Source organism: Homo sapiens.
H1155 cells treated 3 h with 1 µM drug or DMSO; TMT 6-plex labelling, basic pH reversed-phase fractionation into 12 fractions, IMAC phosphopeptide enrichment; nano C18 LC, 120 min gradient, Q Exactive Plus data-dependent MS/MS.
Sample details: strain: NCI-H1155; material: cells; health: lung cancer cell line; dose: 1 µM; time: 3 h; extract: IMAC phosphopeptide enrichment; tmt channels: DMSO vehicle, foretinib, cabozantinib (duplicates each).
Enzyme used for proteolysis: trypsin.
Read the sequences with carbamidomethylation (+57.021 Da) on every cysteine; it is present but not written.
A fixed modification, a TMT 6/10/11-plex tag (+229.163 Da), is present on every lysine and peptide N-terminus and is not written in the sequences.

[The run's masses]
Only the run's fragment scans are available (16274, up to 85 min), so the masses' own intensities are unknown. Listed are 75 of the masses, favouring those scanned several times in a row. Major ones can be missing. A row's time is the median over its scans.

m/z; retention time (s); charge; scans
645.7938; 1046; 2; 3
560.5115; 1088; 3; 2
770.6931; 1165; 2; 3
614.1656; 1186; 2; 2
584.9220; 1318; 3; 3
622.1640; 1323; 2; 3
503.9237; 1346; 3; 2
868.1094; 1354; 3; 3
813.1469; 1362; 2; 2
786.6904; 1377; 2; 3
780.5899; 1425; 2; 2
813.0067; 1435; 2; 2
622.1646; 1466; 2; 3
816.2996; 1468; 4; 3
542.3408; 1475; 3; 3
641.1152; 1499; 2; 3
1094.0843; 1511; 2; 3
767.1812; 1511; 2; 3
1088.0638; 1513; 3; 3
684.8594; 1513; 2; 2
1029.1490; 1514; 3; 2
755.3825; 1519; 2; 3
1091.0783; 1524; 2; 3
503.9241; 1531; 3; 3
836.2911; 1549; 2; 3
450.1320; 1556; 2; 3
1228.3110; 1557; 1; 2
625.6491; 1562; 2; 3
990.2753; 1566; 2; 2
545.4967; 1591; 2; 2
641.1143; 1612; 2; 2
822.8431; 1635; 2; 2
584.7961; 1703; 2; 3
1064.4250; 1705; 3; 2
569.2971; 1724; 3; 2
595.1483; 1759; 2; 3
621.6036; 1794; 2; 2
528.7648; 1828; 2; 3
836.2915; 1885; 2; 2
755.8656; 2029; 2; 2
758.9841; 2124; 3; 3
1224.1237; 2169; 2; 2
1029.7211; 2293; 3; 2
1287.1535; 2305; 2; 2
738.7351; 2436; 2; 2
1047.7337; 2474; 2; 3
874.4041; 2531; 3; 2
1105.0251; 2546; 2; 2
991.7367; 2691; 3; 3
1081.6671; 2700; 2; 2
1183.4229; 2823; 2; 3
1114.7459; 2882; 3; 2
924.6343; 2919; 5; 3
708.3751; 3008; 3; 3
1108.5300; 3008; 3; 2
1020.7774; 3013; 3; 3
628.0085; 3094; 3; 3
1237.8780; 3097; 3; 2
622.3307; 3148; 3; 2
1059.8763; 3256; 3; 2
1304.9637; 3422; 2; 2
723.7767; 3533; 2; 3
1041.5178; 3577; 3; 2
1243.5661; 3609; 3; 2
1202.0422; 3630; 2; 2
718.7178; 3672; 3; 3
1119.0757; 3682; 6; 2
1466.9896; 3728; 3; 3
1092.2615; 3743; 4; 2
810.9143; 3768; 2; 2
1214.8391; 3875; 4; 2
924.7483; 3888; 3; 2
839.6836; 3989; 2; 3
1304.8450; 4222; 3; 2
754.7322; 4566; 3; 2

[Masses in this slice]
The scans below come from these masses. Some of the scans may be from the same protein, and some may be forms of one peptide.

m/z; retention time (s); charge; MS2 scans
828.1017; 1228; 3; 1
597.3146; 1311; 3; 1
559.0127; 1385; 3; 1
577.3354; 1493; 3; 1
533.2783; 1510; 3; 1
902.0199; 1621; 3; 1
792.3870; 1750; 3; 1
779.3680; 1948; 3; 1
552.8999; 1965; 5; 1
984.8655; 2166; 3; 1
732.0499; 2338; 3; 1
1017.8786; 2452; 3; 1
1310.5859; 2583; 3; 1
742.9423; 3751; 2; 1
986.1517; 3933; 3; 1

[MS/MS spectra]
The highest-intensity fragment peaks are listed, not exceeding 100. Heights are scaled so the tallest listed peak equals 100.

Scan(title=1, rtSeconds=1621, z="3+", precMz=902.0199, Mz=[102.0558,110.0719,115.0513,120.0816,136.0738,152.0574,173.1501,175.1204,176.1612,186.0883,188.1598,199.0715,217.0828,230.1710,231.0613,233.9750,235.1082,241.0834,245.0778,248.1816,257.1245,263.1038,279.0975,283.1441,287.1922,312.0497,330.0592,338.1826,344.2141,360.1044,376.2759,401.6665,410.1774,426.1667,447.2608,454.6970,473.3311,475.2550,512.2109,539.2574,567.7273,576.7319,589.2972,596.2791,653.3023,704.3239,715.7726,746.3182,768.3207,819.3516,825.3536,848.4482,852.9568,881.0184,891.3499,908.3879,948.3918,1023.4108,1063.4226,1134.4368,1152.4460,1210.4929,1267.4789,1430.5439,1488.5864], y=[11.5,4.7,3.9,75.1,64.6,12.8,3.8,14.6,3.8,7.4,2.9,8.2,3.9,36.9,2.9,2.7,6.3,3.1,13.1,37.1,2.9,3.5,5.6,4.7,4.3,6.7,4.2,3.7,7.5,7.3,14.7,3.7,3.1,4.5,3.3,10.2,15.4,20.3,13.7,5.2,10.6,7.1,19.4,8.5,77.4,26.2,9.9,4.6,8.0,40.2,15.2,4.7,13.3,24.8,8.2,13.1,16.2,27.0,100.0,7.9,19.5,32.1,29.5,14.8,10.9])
Peptide matches:
1) GGMNDDEDFYDEDM[+15.9949]GDGGGGSYR (confidence 99%)
Peaks accounted for:
* 175.1204 = y1
* 338.1826 = y2
* 539.2574 = y5
* 596.2791 = y6
* 653.3023 = y7
* 825.3536 = y9
* 287.1922 = b1
* 344.2141 = b2
* 475.2550 = b3
* 589.2972 = b4
* 704.3239 = b5
* 819.3516 = b6
* 948.3918 = b7
* 1063.4226 = b8
* 1210.4929 = b9
* 1488.5864 = b11
* 908.3879 = y10-CH4SO
* 1023.4108 = y11-CH4SO
* 1267.4789 = y13-CH4SO
* 1430.5439 = y14-CH4SO
* 447.2608 = a3
* 115.0513 = GG internal
* 217.0828 = DE-CO internal
* 231.0613 = DD internal
* 235.1082 = DF-CO internal
* 245.0778 = DE internal
* 263.1038 = DF internal
* 279.0975 = YD internal
* 360.1044 = DDE internal
* 426.1667 = DFY internal
* 102.0558 = immonium E
* 120.0816 = immonium F
* 136.0738 = immonium Y
* 230.1710 = cleaved tag

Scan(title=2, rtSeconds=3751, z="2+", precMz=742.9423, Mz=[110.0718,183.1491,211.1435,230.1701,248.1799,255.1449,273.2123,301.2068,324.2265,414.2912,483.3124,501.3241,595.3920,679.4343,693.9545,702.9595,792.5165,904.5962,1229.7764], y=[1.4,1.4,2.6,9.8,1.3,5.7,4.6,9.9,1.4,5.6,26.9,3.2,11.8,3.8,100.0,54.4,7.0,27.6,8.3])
Peptide matches:
1) ALS[+79.9663]PVIPLIPR (confidence 99%)
Peaks accounted for:
* 595.3920 = y5
* 904.5962 = y8
* 301.2068 = b1
* 414.2912 = b2
* 255.1449 = y2-NH3
* 483.3124 = b3-H3PO4
* 679.4343 = b5-H3PO4
* 792.5165 = b6-H3PO4
* 273.2123 = a1
* 693.9545 = precursor-H3PO4^2
* 183.1491 = IP-CO internal
* 211.1435 = IP internal
* 324.2265 = IPL internal
* 230.1701 = cleaved tag

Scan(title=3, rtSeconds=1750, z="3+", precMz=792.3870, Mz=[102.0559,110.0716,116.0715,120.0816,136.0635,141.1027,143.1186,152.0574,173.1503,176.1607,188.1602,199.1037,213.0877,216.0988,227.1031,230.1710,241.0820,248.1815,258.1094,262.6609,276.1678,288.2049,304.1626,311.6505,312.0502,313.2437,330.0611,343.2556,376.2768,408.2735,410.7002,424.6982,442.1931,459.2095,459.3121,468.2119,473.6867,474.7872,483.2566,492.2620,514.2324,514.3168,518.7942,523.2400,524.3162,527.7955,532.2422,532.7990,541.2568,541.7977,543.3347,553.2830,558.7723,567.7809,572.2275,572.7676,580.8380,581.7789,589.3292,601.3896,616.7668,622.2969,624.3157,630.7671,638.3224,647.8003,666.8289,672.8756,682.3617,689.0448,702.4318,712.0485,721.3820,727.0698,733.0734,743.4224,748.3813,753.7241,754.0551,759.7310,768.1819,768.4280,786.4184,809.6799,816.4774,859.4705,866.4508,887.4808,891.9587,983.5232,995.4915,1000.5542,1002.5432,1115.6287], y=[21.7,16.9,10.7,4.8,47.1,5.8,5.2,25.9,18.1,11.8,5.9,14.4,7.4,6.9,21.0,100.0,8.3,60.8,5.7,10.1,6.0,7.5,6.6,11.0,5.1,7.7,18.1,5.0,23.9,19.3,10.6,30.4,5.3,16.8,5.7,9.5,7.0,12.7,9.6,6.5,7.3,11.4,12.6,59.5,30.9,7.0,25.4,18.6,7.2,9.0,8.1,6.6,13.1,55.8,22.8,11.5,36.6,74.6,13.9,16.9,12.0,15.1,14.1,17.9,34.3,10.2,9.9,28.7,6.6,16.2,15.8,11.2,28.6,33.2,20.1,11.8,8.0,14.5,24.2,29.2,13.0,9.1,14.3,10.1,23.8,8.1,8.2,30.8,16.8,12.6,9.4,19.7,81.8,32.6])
Peptide matches:
1) S[+79.9663]RS[+79.9663]PESQVIGENTKQP (confidence 99%)
Peaks accounted for:
* 116.0715 = y1
* 601.3896 = y3
* 702.4318 = y4
* 816.4774 = y5
* 1002.5432 = y7
* 1115.6287 = y8
* 473.6867 = b5^2
* 630.7671 = b8^2
* 227.1031 = y2-NH3
* 622.2969 = b3-H3PO4
* 311.6505 = b3-H3PO4^2
* 424.6982 = b5-H3PO4^2
* 468.2119 = b6-H3PO4^2
* 532.2422 = b7-H3PO4^2
* 572.2275 = b7-H2O^2
* 581.7789 = b8-H3PO4^2
* 638.3224 = b9-H3PO4^2
* 666.8289 = b10-H3PO4^2
* 759.7310 = precursor-H3PO4^3
* 442.1931 = PESQ internal
* 102.0559 = immonium E
* 230.1710 = cleaved tag

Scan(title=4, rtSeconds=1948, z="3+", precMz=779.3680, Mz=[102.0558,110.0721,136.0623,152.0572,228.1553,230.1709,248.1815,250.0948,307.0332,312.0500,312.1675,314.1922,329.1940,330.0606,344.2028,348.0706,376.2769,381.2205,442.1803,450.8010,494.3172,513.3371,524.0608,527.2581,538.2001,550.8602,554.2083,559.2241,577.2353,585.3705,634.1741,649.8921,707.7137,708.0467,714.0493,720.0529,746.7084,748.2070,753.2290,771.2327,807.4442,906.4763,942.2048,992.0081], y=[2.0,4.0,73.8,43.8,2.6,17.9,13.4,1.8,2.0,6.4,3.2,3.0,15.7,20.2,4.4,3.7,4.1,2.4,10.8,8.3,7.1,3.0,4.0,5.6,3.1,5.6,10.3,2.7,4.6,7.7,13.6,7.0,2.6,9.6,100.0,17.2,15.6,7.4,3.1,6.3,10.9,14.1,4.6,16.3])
Peptide matches:
1) LKAESIS[+79.9663]EEADS[+79.9663]EPGR (confidence 90%)
Peaks accounted for:
* 329.1940 = y3
* 450.8010 = b4^2
* 494.3172 = b5^2
* 550.8602 = b6^2
* 312.1675 = y3-NH3
* 527.2581 = y5-H3PO4
* 585.3705 = b7-H3PO4^2
* 649.8921 = b8-H3PO4^2
* 807.4442 = b11-H3PO4^2
* 746.7084 = precursor-H3PO4^3
* 102.0558 = immonium E
* 230.1709 = cleaved tag

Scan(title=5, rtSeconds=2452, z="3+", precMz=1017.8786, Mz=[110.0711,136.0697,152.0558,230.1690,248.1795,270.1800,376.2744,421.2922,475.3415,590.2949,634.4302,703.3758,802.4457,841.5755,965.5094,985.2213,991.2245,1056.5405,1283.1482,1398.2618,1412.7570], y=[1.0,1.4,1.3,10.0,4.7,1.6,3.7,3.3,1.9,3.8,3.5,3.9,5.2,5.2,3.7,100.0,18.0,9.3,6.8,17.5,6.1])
Peptide matches:
1) SSGEIVYCGQVFEKS[+79.9663]PLRVK via the M+1 peak (confidence 85%)
2) SSGEIVYCGQ[+0.9840]VFEKS[+79.9663]PLRVK (confidence 5%)
A deamidated peptide is hard to tell from a heavier isotope of the unmodified one.
Peaks accounted for, taking the likeliest candidate:
* 376.2744 = y1
* 475.3415 = y2
* 841.5755 = y5
* 421.2922 = y5^2
* 590.2949 = b4
* 703.3758 = b5
* 802.4457 = b6
* 965.5094 = b7
* 634.4302 = y7-H3PO4^2
* 1056.5405 = b15-H3PO4^2
* 230.1690 = cleaved tag

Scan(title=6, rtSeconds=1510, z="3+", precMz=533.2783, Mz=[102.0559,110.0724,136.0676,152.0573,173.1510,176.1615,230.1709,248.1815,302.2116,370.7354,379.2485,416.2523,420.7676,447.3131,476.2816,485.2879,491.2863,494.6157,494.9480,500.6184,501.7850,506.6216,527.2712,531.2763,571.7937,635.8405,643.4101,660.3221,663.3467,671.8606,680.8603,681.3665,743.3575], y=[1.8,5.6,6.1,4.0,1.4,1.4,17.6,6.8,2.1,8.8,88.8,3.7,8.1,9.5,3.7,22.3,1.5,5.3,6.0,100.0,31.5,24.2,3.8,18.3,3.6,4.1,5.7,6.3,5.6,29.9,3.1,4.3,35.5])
Peptide matches:
1) WDET[+79.9663]PGRAK (confidence 99%)
Peaks accounted for:
* 447.3131 = y2
* 302.2116 = y3^2
* 379.2485 = y5^2
* 416.2523 = b1
* 531.2763 = b2
* 660.3221 = b3
* 643.4101 = y4-NH3
* 370.7354 = y5-NH3^2
* 420.7676 = y6-H3PO4^2
* 485.2879 = y7-H3PO4^2
* 743.3575 = b4-H3PO4
* 500.6184 = precursor-H3PO4^3
* 527.2712 = precursor-H2O^3
* 102.0559 = immonium E
* 230.1709 = cleaved tag

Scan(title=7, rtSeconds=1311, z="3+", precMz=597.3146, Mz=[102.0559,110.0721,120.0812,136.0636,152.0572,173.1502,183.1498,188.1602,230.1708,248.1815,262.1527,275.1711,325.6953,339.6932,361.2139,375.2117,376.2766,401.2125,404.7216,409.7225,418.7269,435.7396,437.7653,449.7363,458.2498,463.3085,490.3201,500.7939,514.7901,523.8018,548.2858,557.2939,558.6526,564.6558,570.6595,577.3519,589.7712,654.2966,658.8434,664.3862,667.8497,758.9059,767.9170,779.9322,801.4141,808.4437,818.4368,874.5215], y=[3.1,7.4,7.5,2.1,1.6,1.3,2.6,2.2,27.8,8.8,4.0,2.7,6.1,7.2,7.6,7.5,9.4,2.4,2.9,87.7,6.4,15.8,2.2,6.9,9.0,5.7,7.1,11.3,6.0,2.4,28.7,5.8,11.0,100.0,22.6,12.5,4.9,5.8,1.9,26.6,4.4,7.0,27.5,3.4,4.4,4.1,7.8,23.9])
Peptide matches:
1) YREAS[+79.9663]PLSSNK (confidence 99%)
Peaks accounted for:
* 376.2766 = y1
* 490.3201 = y2
* 577.3519 = y3
* 664.3862 = y4
* 874.5215 = y6
* 437.7653 = y6^2
* 275.1711 = b2^2
* 339.6932 = b3^2
* 375.2117 = b4^2
* 818.4368 = b5-H3PO4
* 409.7225 = b5-H3PO4^2
* 458.2498 = b6-H3PO4^2
* 514.7901 = b7-H3PO4^2
* 658.8434 = b10-H3PO4^2
* 564.6558 = precursor-H3PO4^3
* 102.0559 = immonium E
* 230.1708 = cleaved tag

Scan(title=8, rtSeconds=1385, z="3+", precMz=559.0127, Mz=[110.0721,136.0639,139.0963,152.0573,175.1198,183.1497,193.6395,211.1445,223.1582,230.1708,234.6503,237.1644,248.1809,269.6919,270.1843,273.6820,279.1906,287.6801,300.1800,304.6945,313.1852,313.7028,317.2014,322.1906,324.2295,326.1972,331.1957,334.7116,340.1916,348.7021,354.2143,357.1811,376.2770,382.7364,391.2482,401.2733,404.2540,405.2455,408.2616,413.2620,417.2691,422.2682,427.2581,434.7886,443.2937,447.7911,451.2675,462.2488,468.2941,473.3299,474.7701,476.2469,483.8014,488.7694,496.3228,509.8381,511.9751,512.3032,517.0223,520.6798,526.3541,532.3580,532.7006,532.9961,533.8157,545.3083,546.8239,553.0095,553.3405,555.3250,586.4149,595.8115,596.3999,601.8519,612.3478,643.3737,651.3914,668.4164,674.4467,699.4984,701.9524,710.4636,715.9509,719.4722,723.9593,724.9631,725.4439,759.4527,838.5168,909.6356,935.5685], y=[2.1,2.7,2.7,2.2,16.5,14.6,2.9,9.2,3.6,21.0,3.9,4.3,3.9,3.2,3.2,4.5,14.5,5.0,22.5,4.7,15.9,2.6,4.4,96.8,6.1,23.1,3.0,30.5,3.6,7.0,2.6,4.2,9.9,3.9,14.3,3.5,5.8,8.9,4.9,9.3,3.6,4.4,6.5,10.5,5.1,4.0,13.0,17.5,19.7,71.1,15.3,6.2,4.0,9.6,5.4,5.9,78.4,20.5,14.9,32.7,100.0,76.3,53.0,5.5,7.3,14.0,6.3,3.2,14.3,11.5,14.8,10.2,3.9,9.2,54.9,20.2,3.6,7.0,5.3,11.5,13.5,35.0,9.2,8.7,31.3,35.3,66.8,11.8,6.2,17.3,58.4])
Peptide matches:
1) GRRS[+79.9663]PILLPK (confidence 99%)
Peaks accounted for:
* 376.2770 = y1
* 473.3299 = y2
* 586.4149 = y3
* 699.4984 = y4
* 909.6356 = y6
* 443.2937 = b2
* 488.7694 = b6^2
* 545.3083 = b7^2
* 601.8519 = b8^2
* 668.4164 = b4-H3PO4
* 334.7116 = b4-H3PO4^2
* 496.3228 = b7-H3PO4^2
* 526.3541 = precursor-H3PO4^3
* 553.0095 = precursor-H2O^3
* 553.3405 = precursor-NH3^3
* 324.2295 = PIL internal
* 230.1708 = cleaved tag

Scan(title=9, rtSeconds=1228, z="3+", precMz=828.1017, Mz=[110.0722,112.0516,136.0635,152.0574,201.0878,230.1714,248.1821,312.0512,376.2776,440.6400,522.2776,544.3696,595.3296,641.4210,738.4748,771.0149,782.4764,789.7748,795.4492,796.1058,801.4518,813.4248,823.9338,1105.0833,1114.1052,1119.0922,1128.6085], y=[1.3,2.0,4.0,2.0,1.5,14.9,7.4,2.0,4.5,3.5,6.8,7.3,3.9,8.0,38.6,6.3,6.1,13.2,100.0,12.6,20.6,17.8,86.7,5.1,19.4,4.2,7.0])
Peptide matches:
1) YEPSDKDRQS[+79.9663]PPPAK (confidence 99%)
Peaks accounted for:
* 376.2776 = y1
* 544.3696 = y3
* 641.4210 = y4
* 738.4748 = y5
* 522.2776 = b2
* 782.4764 = y10-H3PO4^2
* 823.9338 = b10-H3PO4^2
* 795.4492 = precursor-H3PO4^3
* 230.1714 = cleaved tag

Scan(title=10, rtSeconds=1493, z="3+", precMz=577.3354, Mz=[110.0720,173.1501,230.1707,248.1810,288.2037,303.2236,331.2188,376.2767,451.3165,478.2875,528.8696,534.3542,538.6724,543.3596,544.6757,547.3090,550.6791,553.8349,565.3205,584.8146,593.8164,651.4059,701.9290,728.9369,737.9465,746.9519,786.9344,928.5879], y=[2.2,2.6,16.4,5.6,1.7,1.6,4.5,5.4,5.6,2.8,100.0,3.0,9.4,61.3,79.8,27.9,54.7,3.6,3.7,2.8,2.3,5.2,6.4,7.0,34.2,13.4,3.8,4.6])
Peptide matches:
1) TFS[+79.9663]PSKPAK (confidence 60%)
2) TFSPS[+79.9663]KPAK (confidence 35%)
Positional isomers that this scan does not fully resolve.
Peaks accounted for, taking the likeliest candidate:
* 376.2767 = y1
* 451.3165 = y4^2
* 543.3596 = y6^2
* 331.2188 = b1
* 478.2875 = b2
* 593.8164 = b6^2
* 534.3542 = y6-H2O^2
* 651.4059 = y8-H3PO4^2
* 547.3090 = b3-H3PO4
* 584.8146 = b6-H2O^2
* 303.2236 = a1
* 544.6757 = precursor-H3PO4^3
* 230.1707 = cleaved tag

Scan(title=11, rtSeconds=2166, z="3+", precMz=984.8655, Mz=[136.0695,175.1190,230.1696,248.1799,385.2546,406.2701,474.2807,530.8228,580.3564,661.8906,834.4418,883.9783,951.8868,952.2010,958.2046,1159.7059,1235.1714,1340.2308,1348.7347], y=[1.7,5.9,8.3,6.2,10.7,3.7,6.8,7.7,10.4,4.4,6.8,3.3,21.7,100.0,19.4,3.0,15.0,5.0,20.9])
Peptide matches:
1) KSSGEIVYCGQVFEKS[+79.9663]PLR via the M+1 peak (confidence 99%)
Peaks accounted for:
* 175.1190 = y1
* 385.2546 = y3
* 474.2807 = b5^2
* 530.8228 = b6^2
* 1159.7059 = b7
* 580.3564 = b7^2
* 661.8906 = b8^2
* 834.4418 = b11^2
* 883.9783 = b12^2
* 406.2701 = y5-H3PO4^2
* 1235.1714 = b16-H3PO4^2
* 1340.2308 = b18-H3PO4^2
* 230.1696 = cleaved tag

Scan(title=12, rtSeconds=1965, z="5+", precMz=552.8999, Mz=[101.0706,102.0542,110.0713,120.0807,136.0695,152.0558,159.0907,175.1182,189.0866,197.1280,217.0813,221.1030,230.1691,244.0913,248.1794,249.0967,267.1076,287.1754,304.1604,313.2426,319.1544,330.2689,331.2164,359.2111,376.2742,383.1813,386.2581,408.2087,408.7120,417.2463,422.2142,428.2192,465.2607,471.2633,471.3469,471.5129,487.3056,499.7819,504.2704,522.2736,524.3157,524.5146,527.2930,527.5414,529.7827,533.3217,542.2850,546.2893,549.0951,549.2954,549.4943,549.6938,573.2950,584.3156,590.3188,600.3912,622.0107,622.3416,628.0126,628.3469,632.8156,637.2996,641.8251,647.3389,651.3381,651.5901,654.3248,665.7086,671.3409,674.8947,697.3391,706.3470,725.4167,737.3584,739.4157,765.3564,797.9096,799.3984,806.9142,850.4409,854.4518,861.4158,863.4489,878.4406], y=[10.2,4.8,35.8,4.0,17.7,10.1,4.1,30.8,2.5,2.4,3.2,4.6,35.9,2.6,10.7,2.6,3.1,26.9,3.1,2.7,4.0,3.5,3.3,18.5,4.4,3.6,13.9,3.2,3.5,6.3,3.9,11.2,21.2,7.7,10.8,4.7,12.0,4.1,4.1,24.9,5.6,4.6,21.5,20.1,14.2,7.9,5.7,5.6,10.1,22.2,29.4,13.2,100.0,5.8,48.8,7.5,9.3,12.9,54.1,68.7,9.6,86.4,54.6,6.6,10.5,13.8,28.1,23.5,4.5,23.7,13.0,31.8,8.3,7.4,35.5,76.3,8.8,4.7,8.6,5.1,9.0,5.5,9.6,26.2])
Peptide matches:
1) EYDQLLKEHSELQDRLER via the M+1 peak (confidence 99%)
Peaks accounted for:
* 175.1182 = y1
* 304.1604 = y2
* 417.2463 = y3
* 287.1754 = y4^2
* 465.2607 = y7^2
* 529.7827 = y8^2
* 573.2950 = y9^2
* 641.8251 = y10^2
* 428.2192 = y10^3
* 706.3470 = y11^2
* 590.3188 = y12^3
* 628.0126 = y13^3
* 665.7086 = y14^3
* 359.2111 = b1
* 522.2736 = b2
* 637.2996 = b3
* 765.3564 = b4
* 878.4406 = b5
* 674.8947 = b7^2
* 739.4157 = b8^2
* 671.3409 = y5-NH3
* 799.3984 = y6-NH3
* 632.8156 = y10-H2O^2
* 697.3391 = y11-H2O^2
* 861.4158 = b5-NH3
* 331.2164 = a1
* 737.3584 = a4
* 850.4409 = a5
* 549.0951 = precursor-H2O^5
* 549.2954 = precursor-NH3^5
* 189.0866 = SE-CO internal
* 217.0813 = SE internal
* 244.0913 = DQ internal
* 249.0967 = EH-H2O internal
* 267.1076 = EH internal
* 471.3469 = LK internal
* 487.3056 = KE internal
* 600.3912 = LKE internal
* 101.0706 = immonium Q
* 102.0542 = immonium E
* 110.0713 = immonium H
* 230.1691 = cleaved tag
* 549.4943 = precursor-NH3^5+i
* 549.6938 = precursor-NH3^5+2i
* 628.3469 = y13^3+i

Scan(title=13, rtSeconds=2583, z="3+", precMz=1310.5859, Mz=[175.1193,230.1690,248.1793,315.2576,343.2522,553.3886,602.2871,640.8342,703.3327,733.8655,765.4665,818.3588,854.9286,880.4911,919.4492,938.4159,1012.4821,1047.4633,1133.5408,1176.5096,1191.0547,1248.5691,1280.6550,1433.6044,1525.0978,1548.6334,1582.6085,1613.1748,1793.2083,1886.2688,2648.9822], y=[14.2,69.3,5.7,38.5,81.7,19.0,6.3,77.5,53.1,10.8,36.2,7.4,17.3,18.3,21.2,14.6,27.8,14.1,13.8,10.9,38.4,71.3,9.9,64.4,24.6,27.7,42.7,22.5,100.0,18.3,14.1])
Peptide matches:
1) LPLPDDREDGELEEGELEDDGAEETQDTSGGPER via the M+1 peak (confidence 99%)
Peaks accounted for:
* 175.1193 = y1
* 602.2871 = y6
* 703.3327 = y7
* 818.3588 = y8
* 1047.4633 = y10
* 1176.5096 = y11
* 1433.6044 = y14
* 1548.6334 = y15
* 343.2522 = b1
* 553.3886 = b3
* 765.4665 = b5
* 880.4911 = b6
* 1280.6550 = b9
* 640.8342 = b9^2
* 733.8655 = b11^2
* 854.9286 = b13^2
* 919.4492 = b14^2
* 1012.4821 = b16^2
* 1133.5408 = b18^2
* 1191.0547 = b19^2
* 1248.5691 = b20^2
* 315.2576 = a1
* 230.1690 = cleaved tag

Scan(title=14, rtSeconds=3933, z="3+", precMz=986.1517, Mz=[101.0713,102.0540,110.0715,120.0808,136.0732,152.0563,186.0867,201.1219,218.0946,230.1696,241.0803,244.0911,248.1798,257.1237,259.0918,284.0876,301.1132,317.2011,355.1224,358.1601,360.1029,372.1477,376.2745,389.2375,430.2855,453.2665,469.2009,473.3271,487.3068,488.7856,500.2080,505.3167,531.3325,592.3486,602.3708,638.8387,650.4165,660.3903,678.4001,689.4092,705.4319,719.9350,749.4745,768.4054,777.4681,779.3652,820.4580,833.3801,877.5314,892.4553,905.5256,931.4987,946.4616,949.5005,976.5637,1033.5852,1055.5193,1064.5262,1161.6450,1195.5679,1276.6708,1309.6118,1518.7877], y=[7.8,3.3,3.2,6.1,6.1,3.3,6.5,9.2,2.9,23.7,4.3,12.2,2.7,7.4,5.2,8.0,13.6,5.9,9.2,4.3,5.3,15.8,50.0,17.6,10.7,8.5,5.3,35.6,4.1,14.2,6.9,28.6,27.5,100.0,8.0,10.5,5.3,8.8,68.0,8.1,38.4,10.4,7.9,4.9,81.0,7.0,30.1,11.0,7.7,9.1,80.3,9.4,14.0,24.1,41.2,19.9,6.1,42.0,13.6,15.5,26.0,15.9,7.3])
Peptide matches:
1) SLTFVQAGQDLEENMDEDISEK (confidence 99%)
Peaks accounted for:
* 376.2745 = y1
* 505.3167 = y2
* 592.3486 = y3
* 705.4319 = y4
* 820.4580 = y5
* 949.5005 = y6
* 1064.5262 = y7
* 1195.5679 = y8
* 1309.6118 = y9
* 317.2011 = b1
* 430.2855 = b2
* 531.3325 = b3
* 678.4001 = b4
* 777.4681 = b5
* 905.5256 = b6
* 976.5637 = b7
* 1033.5852 = b8
* 1161.6450 = b9
* 1276.6708 = b10
* 1518.7877 = b12
* 487.3068 = y2-H2O
* 931.4987 = y6-H2O
* 660.3903 = b4-H2O
* 749.4745 = a5
* 877.5314 = a6
* 186.0867 = GQ internal
* 201.1219 = IS internal
* 241.0803 = EE-H2O internal
* 244.0911 = QD internal
* 257.1237 = QAG internal
* 259.0918 = EE internal
* 301.1132 = GQD internal
* 358.1601 = DLE internal
* 360.1029 = DED internal
* 372.1477 = AGQD internal
* 101.0713 = immonium Q
* 102.0540 = immonium E
* 120.0808 = immonium F
* 230.1696 = cleaved tag

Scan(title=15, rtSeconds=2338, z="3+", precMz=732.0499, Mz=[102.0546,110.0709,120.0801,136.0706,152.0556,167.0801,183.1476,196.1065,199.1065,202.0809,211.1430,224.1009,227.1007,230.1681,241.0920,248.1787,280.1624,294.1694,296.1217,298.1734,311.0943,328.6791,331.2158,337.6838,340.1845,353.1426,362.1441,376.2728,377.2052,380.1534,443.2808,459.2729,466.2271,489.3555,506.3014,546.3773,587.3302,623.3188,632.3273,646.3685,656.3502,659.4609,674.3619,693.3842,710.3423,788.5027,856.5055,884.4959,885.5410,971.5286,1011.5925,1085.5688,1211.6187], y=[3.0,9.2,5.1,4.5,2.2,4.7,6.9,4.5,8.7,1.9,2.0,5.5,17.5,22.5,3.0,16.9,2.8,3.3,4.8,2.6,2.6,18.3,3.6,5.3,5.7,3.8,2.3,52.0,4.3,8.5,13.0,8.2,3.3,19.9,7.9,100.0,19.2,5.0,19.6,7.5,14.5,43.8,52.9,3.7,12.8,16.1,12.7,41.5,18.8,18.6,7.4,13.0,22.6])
Peptide matches:
1) TQQSPISNGS[+79.9663]PELGIK (confidence 99%)
Peaks accounted for:
* 376.2728 = y1
* 489.3555 = y2
* 546.3773 = y3
* 659.4609 = y4
* 788.5027 = y5
* 443.2808 = y6^2
* 331.2158 = b1
* 459.2729 = b2
* 587.3302 = b3
* 674.3619 = b4
* 884.4959 = b6
* 971.5286 = b7
* 1085.5688 = b8
* 1011.5925 = y8-H3PO4
* 506.3014 = y8-H3PO4^2
* 656.3502 = b4-H2O
* 1211.6187 = b10-H3PO4
* 646.3685 = a4
* 856.5055 = a6
* 183.1476 = PI-CO internal
* 199.1065 = PE-CO internal
* 202.0809 = SN internal
* 211.1430 = PI internal
* 227.1007 = PE internal
* 280.1624 = SPI-H2O internal
* 298.1734 = SPI internal
* 340.1845 = PEL internal
* 102.0546 = immonium E
* 230.1681 = cleaved tag

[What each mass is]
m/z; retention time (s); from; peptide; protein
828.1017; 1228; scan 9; YEPSDKDRQS[+79.9663]PPPAK; ZC3H18
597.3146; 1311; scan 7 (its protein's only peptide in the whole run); YREAS[+79.9663]PLSSNK; ZNF711 (rests on one peptide)
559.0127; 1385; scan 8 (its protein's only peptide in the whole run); GRRS[+79.9663]PILLPK; BICD2 (rests on one peptide)
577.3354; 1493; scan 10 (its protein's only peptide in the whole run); TFS[+79.9663]PSKPAK (site uncertain); CCZ1 (rests on one peptide)
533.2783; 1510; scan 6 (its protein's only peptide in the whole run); WDET[+79.9663]PGRAK; SF3B1 (rests on one peptide)
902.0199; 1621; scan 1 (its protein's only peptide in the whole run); GGMNDDEDFYDEDM[+15.9949]GDGGGGSYR; ZC3H4 (rests on one peptide)
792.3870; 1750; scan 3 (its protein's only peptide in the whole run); S[+79.9663]RS[+79.9663]PESQVIGENTKQP; ZRANB2 (rests on one peptide)
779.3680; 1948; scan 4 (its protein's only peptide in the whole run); LKAESIS[+79.9663]EEADS[+79.9663]EPGR; BRWD1 (rests on one peptide)
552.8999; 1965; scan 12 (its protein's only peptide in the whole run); EYDQLLKEHSELQDRLER via the M+1 peak; BCAP29 (rests on one peptide)
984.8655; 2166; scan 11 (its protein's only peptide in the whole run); KSSGEIVYCGQVFEKS[+79.9663]PLR via the M+1 peak; RPL18A (rests on one peptide)
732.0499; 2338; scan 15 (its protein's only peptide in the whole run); TQQSPISNGS[+79.9663]PELGIK; ELF2 (rests on one peptide)
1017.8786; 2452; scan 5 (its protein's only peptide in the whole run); SSGEIVYCGQVFEKS[+79.9663]PLRVK via the M+1 peak; RPL18A (rests on one peptide)
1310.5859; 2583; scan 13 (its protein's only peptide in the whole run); LPLPDDREDGELEEGELEDDGAEETQDTSGGPER via the M+1 peak; ZC3H4 (rests on one peptide)
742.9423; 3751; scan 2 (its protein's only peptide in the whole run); ALS[+79.9663]PVIPLIPR; KMT2D (rests on one peptide)
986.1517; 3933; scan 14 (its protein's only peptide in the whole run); SLTFVQAGQDLEENMDEDISEK; NUDCD1 (rests on one peptide)

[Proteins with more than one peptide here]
- Scans 1 and 13: 2 peptides of Zinc finger CCCH domain-containing protein 4 (ZC3H4, Q9UPT8). These scans cover residues 48-81 and 355-377 of its 1303 residues.
- Scans 5 and 11: 2 peptides of Large ribosomal subunit protein eL20 (RPL18A, Q02543). These scans cover residues 56-76 of its 176 residues.